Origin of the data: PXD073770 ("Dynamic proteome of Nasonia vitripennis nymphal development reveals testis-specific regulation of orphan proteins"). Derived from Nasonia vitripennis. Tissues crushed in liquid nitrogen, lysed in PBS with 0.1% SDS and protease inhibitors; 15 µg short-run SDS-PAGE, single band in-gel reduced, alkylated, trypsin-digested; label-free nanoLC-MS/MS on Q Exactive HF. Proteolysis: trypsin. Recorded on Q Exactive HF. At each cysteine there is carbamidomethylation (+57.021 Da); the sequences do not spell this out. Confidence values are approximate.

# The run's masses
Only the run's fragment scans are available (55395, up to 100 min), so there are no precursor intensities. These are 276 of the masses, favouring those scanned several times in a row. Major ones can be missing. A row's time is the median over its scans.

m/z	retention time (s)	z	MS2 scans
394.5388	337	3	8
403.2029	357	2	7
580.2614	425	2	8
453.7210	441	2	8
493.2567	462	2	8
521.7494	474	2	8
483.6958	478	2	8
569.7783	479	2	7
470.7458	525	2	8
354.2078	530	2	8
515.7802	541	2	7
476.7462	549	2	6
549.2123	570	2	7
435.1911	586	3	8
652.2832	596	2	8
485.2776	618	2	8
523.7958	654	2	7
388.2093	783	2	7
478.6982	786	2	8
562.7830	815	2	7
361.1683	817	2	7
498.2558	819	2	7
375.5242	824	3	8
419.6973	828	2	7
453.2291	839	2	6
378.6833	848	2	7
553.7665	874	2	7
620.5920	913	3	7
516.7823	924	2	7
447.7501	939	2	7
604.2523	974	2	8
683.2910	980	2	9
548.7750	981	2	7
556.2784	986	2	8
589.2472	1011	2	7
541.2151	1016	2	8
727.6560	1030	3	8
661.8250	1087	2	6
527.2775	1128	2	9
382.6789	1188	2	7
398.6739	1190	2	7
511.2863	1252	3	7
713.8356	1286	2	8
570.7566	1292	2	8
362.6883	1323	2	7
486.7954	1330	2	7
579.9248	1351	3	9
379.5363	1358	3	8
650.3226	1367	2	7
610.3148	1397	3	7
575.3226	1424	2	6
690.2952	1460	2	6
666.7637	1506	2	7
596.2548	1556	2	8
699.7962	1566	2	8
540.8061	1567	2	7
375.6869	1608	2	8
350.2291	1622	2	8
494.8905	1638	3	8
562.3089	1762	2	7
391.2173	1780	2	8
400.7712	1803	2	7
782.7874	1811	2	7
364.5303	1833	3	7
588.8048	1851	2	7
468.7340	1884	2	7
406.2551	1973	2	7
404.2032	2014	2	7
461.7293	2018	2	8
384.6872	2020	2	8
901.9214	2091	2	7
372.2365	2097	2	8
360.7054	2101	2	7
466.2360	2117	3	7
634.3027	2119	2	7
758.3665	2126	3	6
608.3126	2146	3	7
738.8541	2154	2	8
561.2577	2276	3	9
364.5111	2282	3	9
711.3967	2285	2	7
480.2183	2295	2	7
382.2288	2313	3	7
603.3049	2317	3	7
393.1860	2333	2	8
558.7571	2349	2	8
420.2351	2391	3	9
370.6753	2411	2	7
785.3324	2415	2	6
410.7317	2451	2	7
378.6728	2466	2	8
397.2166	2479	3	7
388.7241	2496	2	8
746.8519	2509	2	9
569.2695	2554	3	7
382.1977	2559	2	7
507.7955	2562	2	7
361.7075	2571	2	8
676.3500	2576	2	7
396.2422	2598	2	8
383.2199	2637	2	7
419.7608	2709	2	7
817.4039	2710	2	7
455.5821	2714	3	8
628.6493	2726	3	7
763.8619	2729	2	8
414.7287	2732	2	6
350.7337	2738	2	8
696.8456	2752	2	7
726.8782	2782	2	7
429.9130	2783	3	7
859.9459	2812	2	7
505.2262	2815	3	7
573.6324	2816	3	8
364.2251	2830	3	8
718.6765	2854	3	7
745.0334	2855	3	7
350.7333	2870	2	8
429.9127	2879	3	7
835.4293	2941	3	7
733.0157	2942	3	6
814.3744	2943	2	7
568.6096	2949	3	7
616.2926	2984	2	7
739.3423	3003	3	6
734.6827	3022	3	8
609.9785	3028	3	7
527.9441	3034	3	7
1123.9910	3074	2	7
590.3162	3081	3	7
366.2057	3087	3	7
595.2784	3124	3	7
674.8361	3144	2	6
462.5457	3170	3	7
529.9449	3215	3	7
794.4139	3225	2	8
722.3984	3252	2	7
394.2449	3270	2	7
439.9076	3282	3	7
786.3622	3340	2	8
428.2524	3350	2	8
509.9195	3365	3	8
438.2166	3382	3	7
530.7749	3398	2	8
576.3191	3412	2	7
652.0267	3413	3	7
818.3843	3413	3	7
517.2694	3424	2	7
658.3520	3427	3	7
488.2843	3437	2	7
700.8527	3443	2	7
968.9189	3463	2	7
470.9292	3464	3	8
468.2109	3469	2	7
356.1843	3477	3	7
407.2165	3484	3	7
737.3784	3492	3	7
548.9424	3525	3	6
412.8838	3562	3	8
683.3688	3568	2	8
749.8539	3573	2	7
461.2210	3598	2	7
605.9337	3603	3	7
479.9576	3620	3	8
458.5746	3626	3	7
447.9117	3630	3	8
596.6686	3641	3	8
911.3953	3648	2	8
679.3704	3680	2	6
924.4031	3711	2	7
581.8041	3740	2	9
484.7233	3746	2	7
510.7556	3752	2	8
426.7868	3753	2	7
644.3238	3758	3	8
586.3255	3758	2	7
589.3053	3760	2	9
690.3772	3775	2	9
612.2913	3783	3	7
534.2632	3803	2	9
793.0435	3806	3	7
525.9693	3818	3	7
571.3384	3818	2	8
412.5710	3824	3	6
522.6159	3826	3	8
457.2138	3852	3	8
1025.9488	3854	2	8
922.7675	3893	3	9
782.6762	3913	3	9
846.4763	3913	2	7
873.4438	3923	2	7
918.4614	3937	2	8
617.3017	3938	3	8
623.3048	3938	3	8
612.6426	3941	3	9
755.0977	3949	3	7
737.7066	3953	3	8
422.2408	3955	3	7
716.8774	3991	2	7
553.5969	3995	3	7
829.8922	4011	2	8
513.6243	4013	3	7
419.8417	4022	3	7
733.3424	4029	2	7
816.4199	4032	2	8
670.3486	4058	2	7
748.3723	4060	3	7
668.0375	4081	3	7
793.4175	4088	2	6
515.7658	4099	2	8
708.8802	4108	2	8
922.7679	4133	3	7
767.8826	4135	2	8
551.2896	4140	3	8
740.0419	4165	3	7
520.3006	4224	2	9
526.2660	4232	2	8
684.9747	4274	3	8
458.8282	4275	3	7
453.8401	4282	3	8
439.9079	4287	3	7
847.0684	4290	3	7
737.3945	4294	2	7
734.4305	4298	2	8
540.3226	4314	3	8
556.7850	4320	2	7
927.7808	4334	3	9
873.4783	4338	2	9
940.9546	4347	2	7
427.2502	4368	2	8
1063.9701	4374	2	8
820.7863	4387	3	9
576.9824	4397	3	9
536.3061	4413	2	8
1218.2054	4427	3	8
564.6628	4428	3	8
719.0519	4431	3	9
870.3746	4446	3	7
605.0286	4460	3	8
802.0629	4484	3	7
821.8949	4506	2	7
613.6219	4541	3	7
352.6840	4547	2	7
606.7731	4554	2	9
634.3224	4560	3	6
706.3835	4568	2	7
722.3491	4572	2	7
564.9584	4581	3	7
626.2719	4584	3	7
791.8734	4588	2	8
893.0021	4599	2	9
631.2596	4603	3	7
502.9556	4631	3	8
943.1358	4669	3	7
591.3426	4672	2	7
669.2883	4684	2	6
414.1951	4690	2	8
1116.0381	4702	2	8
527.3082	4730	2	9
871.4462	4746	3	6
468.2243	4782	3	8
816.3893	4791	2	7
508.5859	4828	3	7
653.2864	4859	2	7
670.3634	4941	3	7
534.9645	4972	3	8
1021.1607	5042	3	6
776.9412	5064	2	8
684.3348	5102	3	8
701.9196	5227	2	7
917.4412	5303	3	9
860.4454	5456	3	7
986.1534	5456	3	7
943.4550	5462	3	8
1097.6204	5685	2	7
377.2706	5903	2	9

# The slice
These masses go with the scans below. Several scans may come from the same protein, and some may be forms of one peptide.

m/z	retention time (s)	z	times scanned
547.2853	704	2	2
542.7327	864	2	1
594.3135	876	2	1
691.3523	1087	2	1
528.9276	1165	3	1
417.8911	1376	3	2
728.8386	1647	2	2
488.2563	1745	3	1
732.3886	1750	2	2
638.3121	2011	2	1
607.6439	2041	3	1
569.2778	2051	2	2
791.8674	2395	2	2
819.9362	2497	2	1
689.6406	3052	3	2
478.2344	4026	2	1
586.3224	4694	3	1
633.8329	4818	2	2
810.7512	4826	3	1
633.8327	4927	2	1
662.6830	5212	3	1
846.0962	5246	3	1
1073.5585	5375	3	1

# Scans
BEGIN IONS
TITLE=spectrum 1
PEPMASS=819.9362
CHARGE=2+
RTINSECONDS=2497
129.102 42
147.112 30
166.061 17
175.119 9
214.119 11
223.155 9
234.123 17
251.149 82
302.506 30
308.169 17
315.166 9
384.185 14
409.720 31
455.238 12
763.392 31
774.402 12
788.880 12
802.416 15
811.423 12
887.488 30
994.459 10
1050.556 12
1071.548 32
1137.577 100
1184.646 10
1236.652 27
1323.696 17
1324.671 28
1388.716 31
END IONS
Call: LHGFINGGNVNNAALK (0.90)
Ions assigned:
129.102  y1-H2O+
147.112  y1+
223.155  a2+
251.149  b2+
308.169  b3+
455.238  b4+
763.392  y15++
811.423  p-NH3++
1071.548  y11+
1388.716  y14+

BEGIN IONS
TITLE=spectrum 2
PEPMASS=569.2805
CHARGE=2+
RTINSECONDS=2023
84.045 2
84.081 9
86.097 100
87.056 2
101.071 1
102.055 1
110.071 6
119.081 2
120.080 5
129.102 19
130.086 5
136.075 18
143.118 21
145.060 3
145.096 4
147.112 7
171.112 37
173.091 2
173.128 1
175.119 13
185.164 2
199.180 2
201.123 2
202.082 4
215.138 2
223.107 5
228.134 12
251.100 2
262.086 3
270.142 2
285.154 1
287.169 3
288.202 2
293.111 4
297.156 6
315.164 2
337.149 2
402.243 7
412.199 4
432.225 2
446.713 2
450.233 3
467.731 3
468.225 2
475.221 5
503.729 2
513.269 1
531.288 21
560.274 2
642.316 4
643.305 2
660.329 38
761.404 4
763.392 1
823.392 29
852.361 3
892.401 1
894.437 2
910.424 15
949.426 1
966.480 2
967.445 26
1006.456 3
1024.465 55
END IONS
Call: LGGSYEENLR (0.99)
Ions assigned:
84.045  immonium E-H2O
86.097  immonium L/I
87.056  immonium N
102.055  immonium E
136.075  immonium Y
143.118  a2+
145.060  int GS
171.112  b2+
175.119  y1+
202.082  int GGS
223.107  int SY-CO
228.134  b3+
251.100  int SY
287.169  a4+
288.202  y2+
293.111  int YE
297.156  b4-H2O+
315.164  b4+
402.243  y3+
412.199  y6++
446.713  y7-H2O++
475.221  y8-H2O++
503.729  y9-H2O++
531.288  y4+
560.274  p-H2O++
642.316  y5-H2O+
643.305  y5-NH3+
660.329  y5+
823.392  y6+
910.424  y7+
949.426  y8-H2O+
967.445  y8+
1006.456  y9-H2O+
1024.465  y9+

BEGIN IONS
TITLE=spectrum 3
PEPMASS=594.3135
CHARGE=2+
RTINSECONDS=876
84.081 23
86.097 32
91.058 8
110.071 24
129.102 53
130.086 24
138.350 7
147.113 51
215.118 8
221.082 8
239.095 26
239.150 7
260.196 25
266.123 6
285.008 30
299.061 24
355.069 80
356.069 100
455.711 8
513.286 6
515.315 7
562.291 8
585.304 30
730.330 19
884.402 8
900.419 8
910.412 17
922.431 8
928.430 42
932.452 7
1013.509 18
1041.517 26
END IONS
Call: VREQCGPTLK (0.99)
Ions assigned:
84.081  immonium K-NH3
86.097  immonium L/I
129.102  y1-H2O+
130.086  y1-NH3+
147.113  y1+
239.150  b2-NH3+
260.196  y2+
455.711  b8-H2O++
515.315  y5+
585.304  p-H2O++
730.330  b6+
910.412  b8-H2O+
928.430  b8+
932.452  y8+
1041.517  b9+

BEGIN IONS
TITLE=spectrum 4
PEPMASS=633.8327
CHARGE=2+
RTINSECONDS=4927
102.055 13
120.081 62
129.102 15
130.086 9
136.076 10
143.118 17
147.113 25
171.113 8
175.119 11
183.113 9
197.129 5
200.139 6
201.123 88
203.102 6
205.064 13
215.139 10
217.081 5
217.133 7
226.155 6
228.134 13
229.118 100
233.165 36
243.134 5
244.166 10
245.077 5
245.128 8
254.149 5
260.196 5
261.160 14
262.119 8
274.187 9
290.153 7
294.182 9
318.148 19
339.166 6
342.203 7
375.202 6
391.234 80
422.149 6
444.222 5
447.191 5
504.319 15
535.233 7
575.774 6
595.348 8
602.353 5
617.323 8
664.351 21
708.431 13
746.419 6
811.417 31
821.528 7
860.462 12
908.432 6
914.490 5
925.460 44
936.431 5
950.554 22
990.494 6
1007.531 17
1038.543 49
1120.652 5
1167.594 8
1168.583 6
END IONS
Call: VELNFCLPFK (0.99)
Ions assigned:
102.055  immonium E
120.081  immonium F
129.102  y1-H2O+
130.086  y1-NH3+
147.113  y1+
200.139  int LN-CO
201.123  a2+
215.139  int EL-CO
217.133  int PF-CO
228.134  int LN
229.118  b2+
243.134  int EL
245.128  int PF
262.119  int NF
294.182  y2+
342.203  b3+
375.202  int LNF
391.234  y3+
422.149  int NFC
504.319  y4+
535.233  int LNFC
664.351  y5+
811.417  y6+
908.432  y7-NH3+
925.460  y7+
1038.543  y8+
1167.594  y9+
Likely interfering peptide: M[Oxidation]GIEILSFTIK (2+), giving b2+ 205.064, y2+ 260.196, b3+ 318.148, b4+ 447.191, y5+ 595.348, y6+ 708.431, y8+ 950.554

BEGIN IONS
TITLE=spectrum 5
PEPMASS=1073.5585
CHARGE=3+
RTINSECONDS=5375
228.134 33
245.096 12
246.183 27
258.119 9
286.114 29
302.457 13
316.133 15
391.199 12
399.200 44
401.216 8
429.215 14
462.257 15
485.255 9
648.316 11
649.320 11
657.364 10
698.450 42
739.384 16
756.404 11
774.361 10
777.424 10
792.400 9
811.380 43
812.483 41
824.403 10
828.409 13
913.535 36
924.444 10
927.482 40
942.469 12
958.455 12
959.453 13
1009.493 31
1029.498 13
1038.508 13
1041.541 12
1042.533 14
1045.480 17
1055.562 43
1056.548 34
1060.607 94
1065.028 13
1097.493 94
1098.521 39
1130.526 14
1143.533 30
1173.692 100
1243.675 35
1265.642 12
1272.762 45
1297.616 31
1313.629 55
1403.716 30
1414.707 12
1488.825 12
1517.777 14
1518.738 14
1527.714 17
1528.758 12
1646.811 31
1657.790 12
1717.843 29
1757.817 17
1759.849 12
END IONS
Call: NGNLPLFGEITSGACAGASQVIFTNPLEIVK as its M+1 isotope (0.85); else anything else (0.15)
Ions assigned:
246.183  y2+
258.119  a3+
286.114  b3+
399.200  b4+
657.364  int PLFGEI
698.450  y6+
739.384  b7-NH3+
756.404  b7+
812.483  y7+
913.535  y8+
924.444  b9-H2O+
942.469  b9+
1055.562  b10+
1060.607  y9+
1173.692  y10+
1272.762  y11+

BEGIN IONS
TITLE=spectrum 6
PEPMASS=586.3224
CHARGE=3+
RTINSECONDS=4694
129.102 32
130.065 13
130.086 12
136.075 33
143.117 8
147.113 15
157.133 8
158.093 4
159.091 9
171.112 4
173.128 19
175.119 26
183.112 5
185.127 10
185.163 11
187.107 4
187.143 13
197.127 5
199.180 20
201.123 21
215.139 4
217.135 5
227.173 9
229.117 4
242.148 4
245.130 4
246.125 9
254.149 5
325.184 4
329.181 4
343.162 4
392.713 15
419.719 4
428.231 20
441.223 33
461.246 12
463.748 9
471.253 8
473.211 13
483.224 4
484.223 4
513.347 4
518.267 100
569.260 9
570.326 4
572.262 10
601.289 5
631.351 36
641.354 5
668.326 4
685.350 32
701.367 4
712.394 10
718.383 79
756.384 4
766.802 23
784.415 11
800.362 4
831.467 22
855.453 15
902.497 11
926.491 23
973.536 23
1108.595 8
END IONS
Call: DVKDNLVAALSIGQTGR (0.99)
Ions assigned:
143.117  int VA-CO
157.133  int AL-CO
158.093  y1-NH3+
171.112  int VA
173.128  int LS-CO
175.119  y1+
183.112  int LS-H2O
185.127  int AL
187.107  a2+
201.123  int LS
242.148  int VAA
325.184  b3-H2O+
343.162  int DNL
392.713  b7++
419.719  b8-NH3++
428.231  b8++
461.246  y4+
463.748  b9++
471.253  int KDNL
518.267  y5+
572.262  b5+
631.351  y6+
668.326  b6-NH3+
685.350  b6+
718.383  y7+
784.415  b7+
831.467  y8+
855.453  b8+
902.497  y9+
926.491  b9+
973.536  y10+
1108.595  b11-H2O+

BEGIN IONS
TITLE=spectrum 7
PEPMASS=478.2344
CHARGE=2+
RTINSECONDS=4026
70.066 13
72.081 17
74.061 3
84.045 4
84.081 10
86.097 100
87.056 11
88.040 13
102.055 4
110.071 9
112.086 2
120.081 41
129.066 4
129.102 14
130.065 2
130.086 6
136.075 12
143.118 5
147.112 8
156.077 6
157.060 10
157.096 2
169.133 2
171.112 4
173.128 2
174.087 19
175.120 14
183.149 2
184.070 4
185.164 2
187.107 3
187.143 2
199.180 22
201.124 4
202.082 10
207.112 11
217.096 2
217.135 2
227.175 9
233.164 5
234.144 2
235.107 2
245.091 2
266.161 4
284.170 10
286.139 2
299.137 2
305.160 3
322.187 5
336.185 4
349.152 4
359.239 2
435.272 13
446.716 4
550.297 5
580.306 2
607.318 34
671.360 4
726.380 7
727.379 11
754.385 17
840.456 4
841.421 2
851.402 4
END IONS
Call: NSFGDLFR (0.99)
Ions assigned:
86.097  immonium L/I
87.056  a1+
88.040  immonium D
112.086  immonium R-NH3
120.081  immonium F
174.087  a2+
175.120  y1+
184.070  b2-H2O+
202.082  b2+
207.112  int SF-CO
217.096  int SF-H2O
235.107  int SF
286.139  int GDL
305.160  y2-NH3+
322.187  y2+
349.152  b3+
435.272  y3+
550.297  y4+
607.318  y5+
754.385  y6+
841.421  y7+

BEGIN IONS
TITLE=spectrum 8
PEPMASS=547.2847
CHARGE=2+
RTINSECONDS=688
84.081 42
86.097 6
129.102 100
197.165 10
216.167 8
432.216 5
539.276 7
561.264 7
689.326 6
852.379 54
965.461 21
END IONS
Call: KIYQEEGAR (0.99)
Ions assigned:
84.081  immonium K-NH3
86.097  immonium L/I
432.216  y4+
561.264  y5+
689.326  y6+
852.379  y7+
965.461  y8+

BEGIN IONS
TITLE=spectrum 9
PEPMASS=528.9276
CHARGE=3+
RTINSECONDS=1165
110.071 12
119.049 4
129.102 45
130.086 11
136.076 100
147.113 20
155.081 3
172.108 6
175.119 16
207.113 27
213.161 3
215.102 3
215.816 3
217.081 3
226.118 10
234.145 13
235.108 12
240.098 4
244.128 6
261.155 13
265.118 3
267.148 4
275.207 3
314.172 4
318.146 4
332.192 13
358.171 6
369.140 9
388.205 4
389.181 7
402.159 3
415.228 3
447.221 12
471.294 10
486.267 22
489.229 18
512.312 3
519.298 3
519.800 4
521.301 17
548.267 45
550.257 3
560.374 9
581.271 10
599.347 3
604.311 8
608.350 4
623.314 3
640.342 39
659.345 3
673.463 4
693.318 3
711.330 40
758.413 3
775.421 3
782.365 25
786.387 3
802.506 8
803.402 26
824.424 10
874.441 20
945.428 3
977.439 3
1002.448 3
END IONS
Call: KTGQAPGYAYTDANK (0.99)
Ions assigned:
129.102  y1-H2O+
130.086  y1-NH3+
136.076  immonium Y
147.113  y1+
155.081  int PG
207.113  int YA-CO
217.081  int TD
226.118  int APG
235.108  int YA
244.128  y2-NH3+
261.155  y2+
265.118  int YT
318.146  int PGY
332.192  y3+
358.171  int TGQA
389.181  int APGY
402.159  int TDAN
415.228  b4+
447.221  y4+
486.267  b5+
548.267  y5+
550.257  y10++
623.314  b7-NH3+
640.342  b7+
693.318  y6-H2O+
711.330  y6+
782.365  y7+
786.387  b8-NH3+
803.402  b8+
874.441  b9+
945.428  y8+
1002.448  y9+

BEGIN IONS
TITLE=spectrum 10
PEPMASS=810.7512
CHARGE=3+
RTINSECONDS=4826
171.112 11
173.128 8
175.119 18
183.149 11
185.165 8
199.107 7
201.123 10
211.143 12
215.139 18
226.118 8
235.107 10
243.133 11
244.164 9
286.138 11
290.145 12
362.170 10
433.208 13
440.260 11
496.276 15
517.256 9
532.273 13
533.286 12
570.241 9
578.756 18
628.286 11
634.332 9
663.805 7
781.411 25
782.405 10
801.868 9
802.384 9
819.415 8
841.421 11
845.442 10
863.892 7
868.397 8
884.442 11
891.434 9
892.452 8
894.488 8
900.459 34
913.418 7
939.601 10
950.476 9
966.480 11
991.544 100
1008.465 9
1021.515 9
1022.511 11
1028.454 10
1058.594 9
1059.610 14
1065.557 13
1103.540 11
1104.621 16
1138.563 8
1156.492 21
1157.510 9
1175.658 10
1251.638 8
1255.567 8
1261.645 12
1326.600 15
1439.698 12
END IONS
Call: SSNPDHIGGYQVALPIFTGIESK (0.90)
Ions assigned:
496.276  y9++
533.286  y5+
570.241  b11-NH3++
578.756  b11++
628.286  b12++
634.332  y6+
663.805  b13++
781.411  y7+
894.488  y8+
991.544  y9+
1028.454  b10+
1104.621  y10+
1156.492  b11+
1175.658  y11+
1255.567  b12+
1326.600  b13+
1439.698  b14+

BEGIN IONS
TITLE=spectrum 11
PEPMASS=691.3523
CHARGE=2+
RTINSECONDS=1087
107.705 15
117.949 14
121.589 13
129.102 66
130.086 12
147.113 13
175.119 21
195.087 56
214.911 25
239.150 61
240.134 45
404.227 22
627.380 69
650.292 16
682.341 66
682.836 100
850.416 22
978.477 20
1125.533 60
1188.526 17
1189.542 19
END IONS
Call: QKFQTVESEASK (0.90)
Ions assigned:
129.102  y1-H2O+
130.086  y1-NH3+
147.113  y1+
239.150  b2-H2O+
240.134  b2-NH3+
404.227  b3+
650.292  y6+
682.341  p-H2O++
682.836  p-NH3++
850.416  y8+
978.477  y9+
1125.533  y10+

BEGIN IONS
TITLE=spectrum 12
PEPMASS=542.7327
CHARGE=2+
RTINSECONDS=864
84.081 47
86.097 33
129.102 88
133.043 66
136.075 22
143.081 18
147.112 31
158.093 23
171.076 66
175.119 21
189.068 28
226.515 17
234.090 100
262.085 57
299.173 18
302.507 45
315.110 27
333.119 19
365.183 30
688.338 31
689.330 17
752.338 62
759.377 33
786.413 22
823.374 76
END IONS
Call: CTAGCGIAM[Oxidation]K (0.90)
Ions assigned:
84.081  immonium K-NH3
86.097  immonium L/I
129.102  y1-H2O+
133.043  a1+
147.112  y1+
234.090  a2+
262.085  b2+
315.110  b3-H2O+
333.119  b3+
365.183  y3+
688.338  y7-CH4SO+
752.338  y7+
759.377  y8-CH4SO+
823.374  y8+

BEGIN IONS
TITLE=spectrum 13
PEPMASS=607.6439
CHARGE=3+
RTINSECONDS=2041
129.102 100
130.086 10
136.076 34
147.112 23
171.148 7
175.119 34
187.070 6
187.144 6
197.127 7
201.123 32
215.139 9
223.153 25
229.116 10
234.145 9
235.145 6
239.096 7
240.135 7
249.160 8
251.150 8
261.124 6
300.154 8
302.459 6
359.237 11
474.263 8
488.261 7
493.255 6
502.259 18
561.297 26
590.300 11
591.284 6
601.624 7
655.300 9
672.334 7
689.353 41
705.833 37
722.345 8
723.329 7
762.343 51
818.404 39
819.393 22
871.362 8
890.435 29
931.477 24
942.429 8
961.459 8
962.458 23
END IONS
Call: FREEAEKLEQSDALR (0.99)
Ions assigned:
175.119  y1+
300.154  int DAL
359.237  y3+
474.263  y4+
493.255  b8-H2O++
502.259  b8++
561.297  y5+
672.334  y6-NH3+
689.353  y6+
723.329  b12-NH3++
762.343  b6+
818.404  y7+
890.435  b7+
931.477  y8+

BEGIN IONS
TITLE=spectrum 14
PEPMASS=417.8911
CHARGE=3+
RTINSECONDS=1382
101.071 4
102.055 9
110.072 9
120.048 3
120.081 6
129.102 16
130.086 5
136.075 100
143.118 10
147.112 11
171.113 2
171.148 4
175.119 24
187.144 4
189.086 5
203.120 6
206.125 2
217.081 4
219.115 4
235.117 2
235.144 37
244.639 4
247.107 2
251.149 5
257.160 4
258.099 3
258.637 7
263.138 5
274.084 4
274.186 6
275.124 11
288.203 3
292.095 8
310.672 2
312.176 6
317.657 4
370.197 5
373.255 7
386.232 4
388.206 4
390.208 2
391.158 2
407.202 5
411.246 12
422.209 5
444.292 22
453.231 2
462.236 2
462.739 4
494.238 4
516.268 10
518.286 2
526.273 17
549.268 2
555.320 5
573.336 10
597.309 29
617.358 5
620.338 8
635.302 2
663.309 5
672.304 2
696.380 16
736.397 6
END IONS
Call: HHLQYEAVVR (0.99)
Ions assigned:
101.071  immonium Q
102.055  immonium E
110.072  immonium H
136.075  immonium Y
143.118  int AV-CO
171.113  int AV
175.119  y1+
251.149  int HL
257.160  y2-NH3+
258.637  b4++
274.186  y2+
275.124  b2+
370.197  b3-H2O+
373.255  y3+
388.206  b3+
444.292  y4+
516.268  b4+
555.320  y5-H2O+
573.336  y5+
736.397  y6+
Likely interfering peptide: YVGSM[Oxidation]VADVHR (3+), giving b2+ 263.138, y2+ 312.176, y3+ 411.246, y4+ 526.273, y5+ 597.309, y6+ 696.380

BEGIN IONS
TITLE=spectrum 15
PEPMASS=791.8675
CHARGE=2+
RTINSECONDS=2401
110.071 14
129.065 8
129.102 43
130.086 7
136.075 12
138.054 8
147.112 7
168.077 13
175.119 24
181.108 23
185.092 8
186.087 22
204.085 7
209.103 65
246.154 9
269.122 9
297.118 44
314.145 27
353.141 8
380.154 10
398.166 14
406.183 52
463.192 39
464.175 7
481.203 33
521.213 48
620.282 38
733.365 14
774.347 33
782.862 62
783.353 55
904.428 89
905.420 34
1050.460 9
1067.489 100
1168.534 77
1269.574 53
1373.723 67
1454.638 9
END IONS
Call: QGQTTYNGLVDCAR (0.99)
Ions assigned:
136.075  immonium Y
168.077  b2-H2O+
175.119  y1+
186.087  b2+
246.154  y2+
297.118  b3-NH3+
314.145  b3+
398.166  b4-NH3+
406.183  y3+
521.213  y4+
620.282  y5+
733.365  y6+
782.862  p-H2O++
783.353  p-NH3++
904.428  y8+
1050.460  y9-NH3+
1067.489  y9+
1168.534  y10+
1269.574  y11+

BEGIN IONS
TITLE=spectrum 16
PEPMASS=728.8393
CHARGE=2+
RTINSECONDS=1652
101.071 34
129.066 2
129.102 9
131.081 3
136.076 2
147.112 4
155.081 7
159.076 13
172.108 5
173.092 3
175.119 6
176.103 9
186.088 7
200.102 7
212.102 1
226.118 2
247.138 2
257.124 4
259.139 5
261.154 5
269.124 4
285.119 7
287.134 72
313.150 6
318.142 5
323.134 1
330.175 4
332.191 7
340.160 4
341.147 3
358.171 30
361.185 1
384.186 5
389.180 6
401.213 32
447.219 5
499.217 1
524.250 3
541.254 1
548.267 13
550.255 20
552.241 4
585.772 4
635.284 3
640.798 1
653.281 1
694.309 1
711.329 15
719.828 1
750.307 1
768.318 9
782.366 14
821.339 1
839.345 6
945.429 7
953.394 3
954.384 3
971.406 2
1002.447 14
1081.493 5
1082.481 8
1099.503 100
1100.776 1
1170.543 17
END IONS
Compared with scan 9, the neutral mass is about 128.10 Da lighter. The peaks in common include scan 9's y3+, y4+, y5+, y6+, y7+, y8+, y9+ and y10++. Moved by the same mass: that scan's b4+ to 287.134 (b3+ here), b5+ to 358.171 (b4+ here).
Call: TGQAPGYAYTDANK (0.99)
Ions assigned:
101.071  immonium Q
129.102  y1-H2O+
131.081  a2+
136.076  immonium Y
147.112  y1+
155.081  int PG
159.076  b2+
172.108  int QA-CO
186.088  int GQ
200.102  int QA
226.118  int APG
257.124  int GQA
259.139  a3+
261.154  y2+
269.124  b3-H2O+
287.134  b3+
318.142  int PGY
330.175  a4+
332.191  y3+
340.160  b4-H2O+
341.147  b4-NH3+
358.171  b4+
389.180  int APGY
447.219  y4+
499.217  int YAYT
541.254  y10-H2O++
548.267  y5+
550.255  y10++
552.241  int PGYAY
585.772  y11++
640.798  y12-H2O++
694.309  y6-NH3+
711.329  y6+
719.828  p-H2O++
782.366  y7+
945.429  y8+
1002.447  y9+
1081.493  y10-H2O+
1082.481  y10-NH3+
1099.503  y10+
1170.543  y11+

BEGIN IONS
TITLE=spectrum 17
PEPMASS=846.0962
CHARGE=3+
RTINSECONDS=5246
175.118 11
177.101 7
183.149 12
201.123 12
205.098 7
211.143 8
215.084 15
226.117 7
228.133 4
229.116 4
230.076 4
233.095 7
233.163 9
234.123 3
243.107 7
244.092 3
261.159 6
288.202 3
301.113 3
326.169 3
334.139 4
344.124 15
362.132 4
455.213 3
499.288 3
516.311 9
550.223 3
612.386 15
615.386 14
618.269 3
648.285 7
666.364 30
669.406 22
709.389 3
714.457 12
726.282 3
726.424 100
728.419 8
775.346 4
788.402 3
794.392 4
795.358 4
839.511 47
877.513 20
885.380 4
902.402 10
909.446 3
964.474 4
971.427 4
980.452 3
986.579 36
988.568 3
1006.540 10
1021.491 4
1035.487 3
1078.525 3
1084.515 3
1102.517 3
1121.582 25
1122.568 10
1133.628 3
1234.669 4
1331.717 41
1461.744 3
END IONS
Call: GINNDM[Oxidation]QISIADNFFLGGPLNLR as its M+1 isotope (0.90)
Ions assigned:
175.118  y1+
183.149  int PL-CO
201.123  int IS
211.143  int PL
228.133  int IN
230.076  int ND
233.163  int FL-CO
261.159  int FL
288.202  y2+
301.113  int ADN
612.386  y5+
669.406  y6+
709.389  y7-NH3+
726.424  y7+
839.511  y8+
885.380  b8-NH3+
902.402  b8+
971.427  b9-H2O+
986.579  y9+
1084.515  b10-H2O+
1102.517  b10+
1133.628  y10+

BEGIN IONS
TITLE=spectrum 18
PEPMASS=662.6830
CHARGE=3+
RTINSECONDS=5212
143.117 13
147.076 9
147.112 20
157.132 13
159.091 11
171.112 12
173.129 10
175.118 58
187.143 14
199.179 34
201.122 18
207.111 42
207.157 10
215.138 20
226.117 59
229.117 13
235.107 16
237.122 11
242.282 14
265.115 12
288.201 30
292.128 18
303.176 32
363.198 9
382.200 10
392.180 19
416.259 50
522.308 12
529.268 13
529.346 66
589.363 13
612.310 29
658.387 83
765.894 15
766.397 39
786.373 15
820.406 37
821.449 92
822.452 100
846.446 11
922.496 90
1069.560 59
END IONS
Call: SSPQFGVTLFTYELLQR (0.99)
Ions assigned:
147.076  a2+
173.129  int VT-CO
175.118  y1+
187.143  int TL-CO
201.122  int VT
215.138  int TL
226.117  int PQ
237.122  int TY-CO
265.115  int TY
303.176  y2+
416.259  y3+
529.346  y4+
658.387  y5+
786.373  b8-H2O+
821.449  y6+
922.496  y7+
1069.560  y8+

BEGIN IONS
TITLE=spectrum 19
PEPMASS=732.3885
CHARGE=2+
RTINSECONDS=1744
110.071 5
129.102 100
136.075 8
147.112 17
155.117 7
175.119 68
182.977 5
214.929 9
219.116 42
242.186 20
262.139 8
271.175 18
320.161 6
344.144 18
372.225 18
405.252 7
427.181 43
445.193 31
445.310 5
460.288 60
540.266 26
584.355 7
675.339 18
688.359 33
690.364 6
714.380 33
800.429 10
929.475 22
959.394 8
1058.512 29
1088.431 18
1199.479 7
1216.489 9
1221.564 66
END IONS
Call: IKYEESENPVVR as its M+1 isotope (0.90)
Ions assigned:
136.075  immonium Y
175.119  y1+
242.186  b2+
405.252  b3+
584.355  y5+
675.339  y11++
800.429  y7+
929.475  y8+
1058.512  y9+
1221.564  y10+

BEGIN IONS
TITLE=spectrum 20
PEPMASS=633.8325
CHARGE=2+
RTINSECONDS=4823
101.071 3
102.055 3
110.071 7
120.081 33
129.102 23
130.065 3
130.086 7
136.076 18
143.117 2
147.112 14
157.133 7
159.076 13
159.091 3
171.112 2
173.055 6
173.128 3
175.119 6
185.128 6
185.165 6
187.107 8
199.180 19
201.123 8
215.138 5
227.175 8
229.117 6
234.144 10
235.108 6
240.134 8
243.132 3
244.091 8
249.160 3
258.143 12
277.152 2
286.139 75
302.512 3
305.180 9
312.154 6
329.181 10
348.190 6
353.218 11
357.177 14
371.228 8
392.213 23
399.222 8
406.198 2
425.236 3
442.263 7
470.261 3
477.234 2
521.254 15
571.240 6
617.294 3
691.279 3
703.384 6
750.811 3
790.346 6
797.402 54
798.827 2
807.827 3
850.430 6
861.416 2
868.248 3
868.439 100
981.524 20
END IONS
Call: GDLIAYIESASK (0.99)
Ions assigned:
102.055  immonium E
129.102  y1-H2O+
130.086  y1-NH3+
136.076  immonium Y
147.112  y1+
157.133  int IA-CO
159.076  int SA
173.055  b2+
185.128  int IA
199.180  int LI-CO
201.123  int DL-CO
215.138  int IE-CO
227.175  int LI
229.117  int DL
234.144  y2+
235.108  int AY
243.132  int IE
249.160  int YI-CO
258.143  a3+
277.152  int YI
286.139  b3+
305.180  y3+
348.190  int IAY
371.228  a4+
392.213  y4+
399.222  b4+
406.198  int YIE
442.263  a5+
470.261  b5+
477.234  int AYIE
521.254  y5+
797.402  y7+
850.430  y8-H2O+
868.439  y8+
981.524  y9+

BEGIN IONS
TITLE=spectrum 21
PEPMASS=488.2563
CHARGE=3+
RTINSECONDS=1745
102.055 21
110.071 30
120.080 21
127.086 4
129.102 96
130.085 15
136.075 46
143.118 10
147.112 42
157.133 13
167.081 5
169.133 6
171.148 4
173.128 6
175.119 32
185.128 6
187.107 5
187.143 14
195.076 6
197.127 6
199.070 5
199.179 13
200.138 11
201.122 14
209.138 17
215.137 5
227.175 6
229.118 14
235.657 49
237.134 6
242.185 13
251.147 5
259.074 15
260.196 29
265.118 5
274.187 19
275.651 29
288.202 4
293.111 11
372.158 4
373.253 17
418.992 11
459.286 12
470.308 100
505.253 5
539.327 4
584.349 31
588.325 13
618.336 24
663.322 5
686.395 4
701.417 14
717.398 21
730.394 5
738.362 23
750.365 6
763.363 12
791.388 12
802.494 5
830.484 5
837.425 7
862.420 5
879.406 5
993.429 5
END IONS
Call: IKYEESENPVVR (0.99)
Ions assigned:
102.055  immonium E
136.075  immonium Y
175.119  y1+
235.657  y4++
242.185  b2+
274.187  y2+
373.253  y3+
470.308  y4+
584.349  y5+
750.365  b6+
879.406  b7+

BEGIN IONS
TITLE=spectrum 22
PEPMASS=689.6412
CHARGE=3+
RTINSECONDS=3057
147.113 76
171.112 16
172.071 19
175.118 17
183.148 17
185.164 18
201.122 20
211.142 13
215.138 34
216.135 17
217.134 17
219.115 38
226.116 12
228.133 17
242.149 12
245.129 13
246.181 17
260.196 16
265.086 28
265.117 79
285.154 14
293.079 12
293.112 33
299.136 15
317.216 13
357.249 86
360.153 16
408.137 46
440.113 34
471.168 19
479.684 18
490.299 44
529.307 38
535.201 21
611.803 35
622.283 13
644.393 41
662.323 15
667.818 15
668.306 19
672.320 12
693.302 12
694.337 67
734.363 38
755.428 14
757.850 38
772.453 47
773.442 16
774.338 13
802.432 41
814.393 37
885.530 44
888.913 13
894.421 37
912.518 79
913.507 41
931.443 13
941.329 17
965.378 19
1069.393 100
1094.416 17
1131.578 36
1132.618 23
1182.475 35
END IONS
Call: none found

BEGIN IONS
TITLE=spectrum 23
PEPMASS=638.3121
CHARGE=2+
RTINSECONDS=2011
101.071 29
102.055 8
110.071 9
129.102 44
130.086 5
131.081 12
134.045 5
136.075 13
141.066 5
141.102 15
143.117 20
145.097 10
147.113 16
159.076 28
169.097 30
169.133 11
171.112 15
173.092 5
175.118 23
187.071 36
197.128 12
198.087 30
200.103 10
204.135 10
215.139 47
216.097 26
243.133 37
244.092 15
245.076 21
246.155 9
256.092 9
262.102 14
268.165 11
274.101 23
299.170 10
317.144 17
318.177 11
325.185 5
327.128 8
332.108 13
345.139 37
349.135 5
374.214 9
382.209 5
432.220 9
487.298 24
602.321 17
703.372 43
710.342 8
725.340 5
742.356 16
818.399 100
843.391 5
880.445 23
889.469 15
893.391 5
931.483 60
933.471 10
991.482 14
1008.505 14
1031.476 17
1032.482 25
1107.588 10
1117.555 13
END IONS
Call: ASGEIDTDIQAR (0.99)
Ions assigned:
101.071  immonium Q
102.055  immonium E
131.081  a2+
141.066  b2-H2O+
159.076  b2+
175.118  y1+
198.087  b3-H2O+
216.097  b3+
246.155  y2+
256.092  int SGE-H2O
274.101  int SGE
317.144  a4+
327.128  b4-H2O+
332.108  int DTD
345.139  b4+
374.214  y3+
487.298  y4+
602.321  y5+
703.372  y6+
818.399  y7+
931.483  y8+
1117.555  y10+
Likely interfering peptide: APVQGLTQYNGK (2+), giving y1+ 147.113, b2+ 169.097, y2+ 204.135, b3+ 268.165, y3+ 318.177, y6+ 710.342, y8+ 880.445, y9+ 1008.505

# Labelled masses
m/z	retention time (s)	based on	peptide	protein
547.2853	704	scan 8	KIYQEEGAR	EF-hand domain-containing protein (A0A7M7Q8R4)
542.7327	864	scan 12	CTAGCGIAM[Oxidation]K	Bacterial surface antigen (D15) domain-containing protein (A0A7M7GK82)
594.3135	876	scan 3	VREQCGPTLK	Bacterial surface antigen (D15) domain-containing protein (A0A7M7GK82)
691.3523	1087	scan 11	QKFQTVESEASK	Mitochondrial import inner membrane translocase subunit TIM44 (A0A7M7GL85)
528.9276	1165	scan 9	KTGQAPGYAYTDANK	Cytochrome c domain-containing protein (A0A7M7GB81)
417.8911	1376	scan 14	HHLQYEAVVR	Bacterial surface antigen (D15) domain-containing protein (A0A7M7GK82)
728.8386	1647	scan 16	TGQAPGYAYTDANK	Cytochrome c domain-containing protein (A0A7M7GB81)
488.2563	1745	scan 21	IKYEESENPVVR	Mitochondrial import inner membrane translocase subunit TIM44 (A0A7M7GL85)
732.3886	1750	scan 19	IKYEESENPVVR as its M+1 isotope	Mitochondrial import inner membrane translocase subunit TIM44 (A0A7M7GL85)
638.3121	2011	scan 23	ASGEIDTDIQAR	FYVE-type domain-containing protein (A0A7M7G8V6)
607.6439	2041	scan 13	FREEAEKLEQSDALR	Mitochondrial import inner membrane translocase subunit TIM44 (A0A7M7GL85)
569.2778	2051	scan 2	LGGSYEENLR	Bacterial surface antigen (D15) domain-containing protein (A0A7M7GK82)
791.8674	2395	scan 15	QGQTTYNGLVDCAR	EF-hand domain-containing protein (A0A7M7Q8R4)
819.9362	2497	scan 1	LHGFINGGNVNNAALK	Bacterial surface antigen (D15) domain-containing protein (A0A7M7GK82)
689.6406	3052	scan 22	no label	-
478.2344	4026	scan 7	NSFGDLFR	Bacterial surface antigen (D15) domain-containing protein (A0A7M7GK82)
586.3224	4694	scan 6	DVKDNLVAALSIGQTGR	EF-hand domain-containing protein (A0A7M7Q8R4)
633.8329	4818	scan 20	GDLIAYIESASK	Cytochrome c domain-containing protein (A0A7M7GB81)
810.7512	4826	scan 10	SSNPDHIGGYQVALPIFTGIESK	EF-hand domain-containing protein (A0A7M7Q8R4)
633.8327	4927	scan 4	VELNFCLPFK	Bacterial surface antigen (D15) domain-containing protein (A0A7M7GK82)
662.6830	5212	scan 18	SSPQFGVTLFTYELLQR	EF-hand domain-containing protein (A0A7M7Q8R4)
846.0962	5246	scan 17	GINNDM[Oxidation]QISIADNFFLGGPLNLR as its M+1 isotope	Bacterial surface antigen (D15) domain-containing protein (A0A7M7GK82)
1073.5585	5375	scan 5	NGNLPLFGEITSGACAGASQVIFTNPLEIVK as its M+1 isotope	EF-hand domain-containing protein (A0A7M7Q8R4)

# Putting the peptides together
- Scans 1, 2, 3, 4, 7, 12, 14 and 17: 8 peptides of Bacterial surface antigen (D15) domain-containing protein (A0A7M7GK82). These scans cover residues 247-256, 268-277, 346-368, 407-440, 448-457 and 464-473 of its 492 residues.
- Scans 5, 6, 8, 10, 15 and 18: 6 peptides of EF-hand domain-containing protein (A0A7M7Q8R4). These scans cover residues 208-224, 445-475, 576-598, 611-627 and 656-678 of its 695 residues.
- Scans 9, 16 and 20: 3 peptides of Cytochrome c domain-containing protein (100118315, A0A7M7GB81). These scans cover residues 44-58 and 97-108 of its 108 residues.
- Scans 11, 13, 19 and 21: 3 peptides of Mitochondrial import inner membrane translocase subunit TIM44 (A0A7M7GL85). These scans cover residues 109-123, 127-138 and 285-296 of its 474 residues.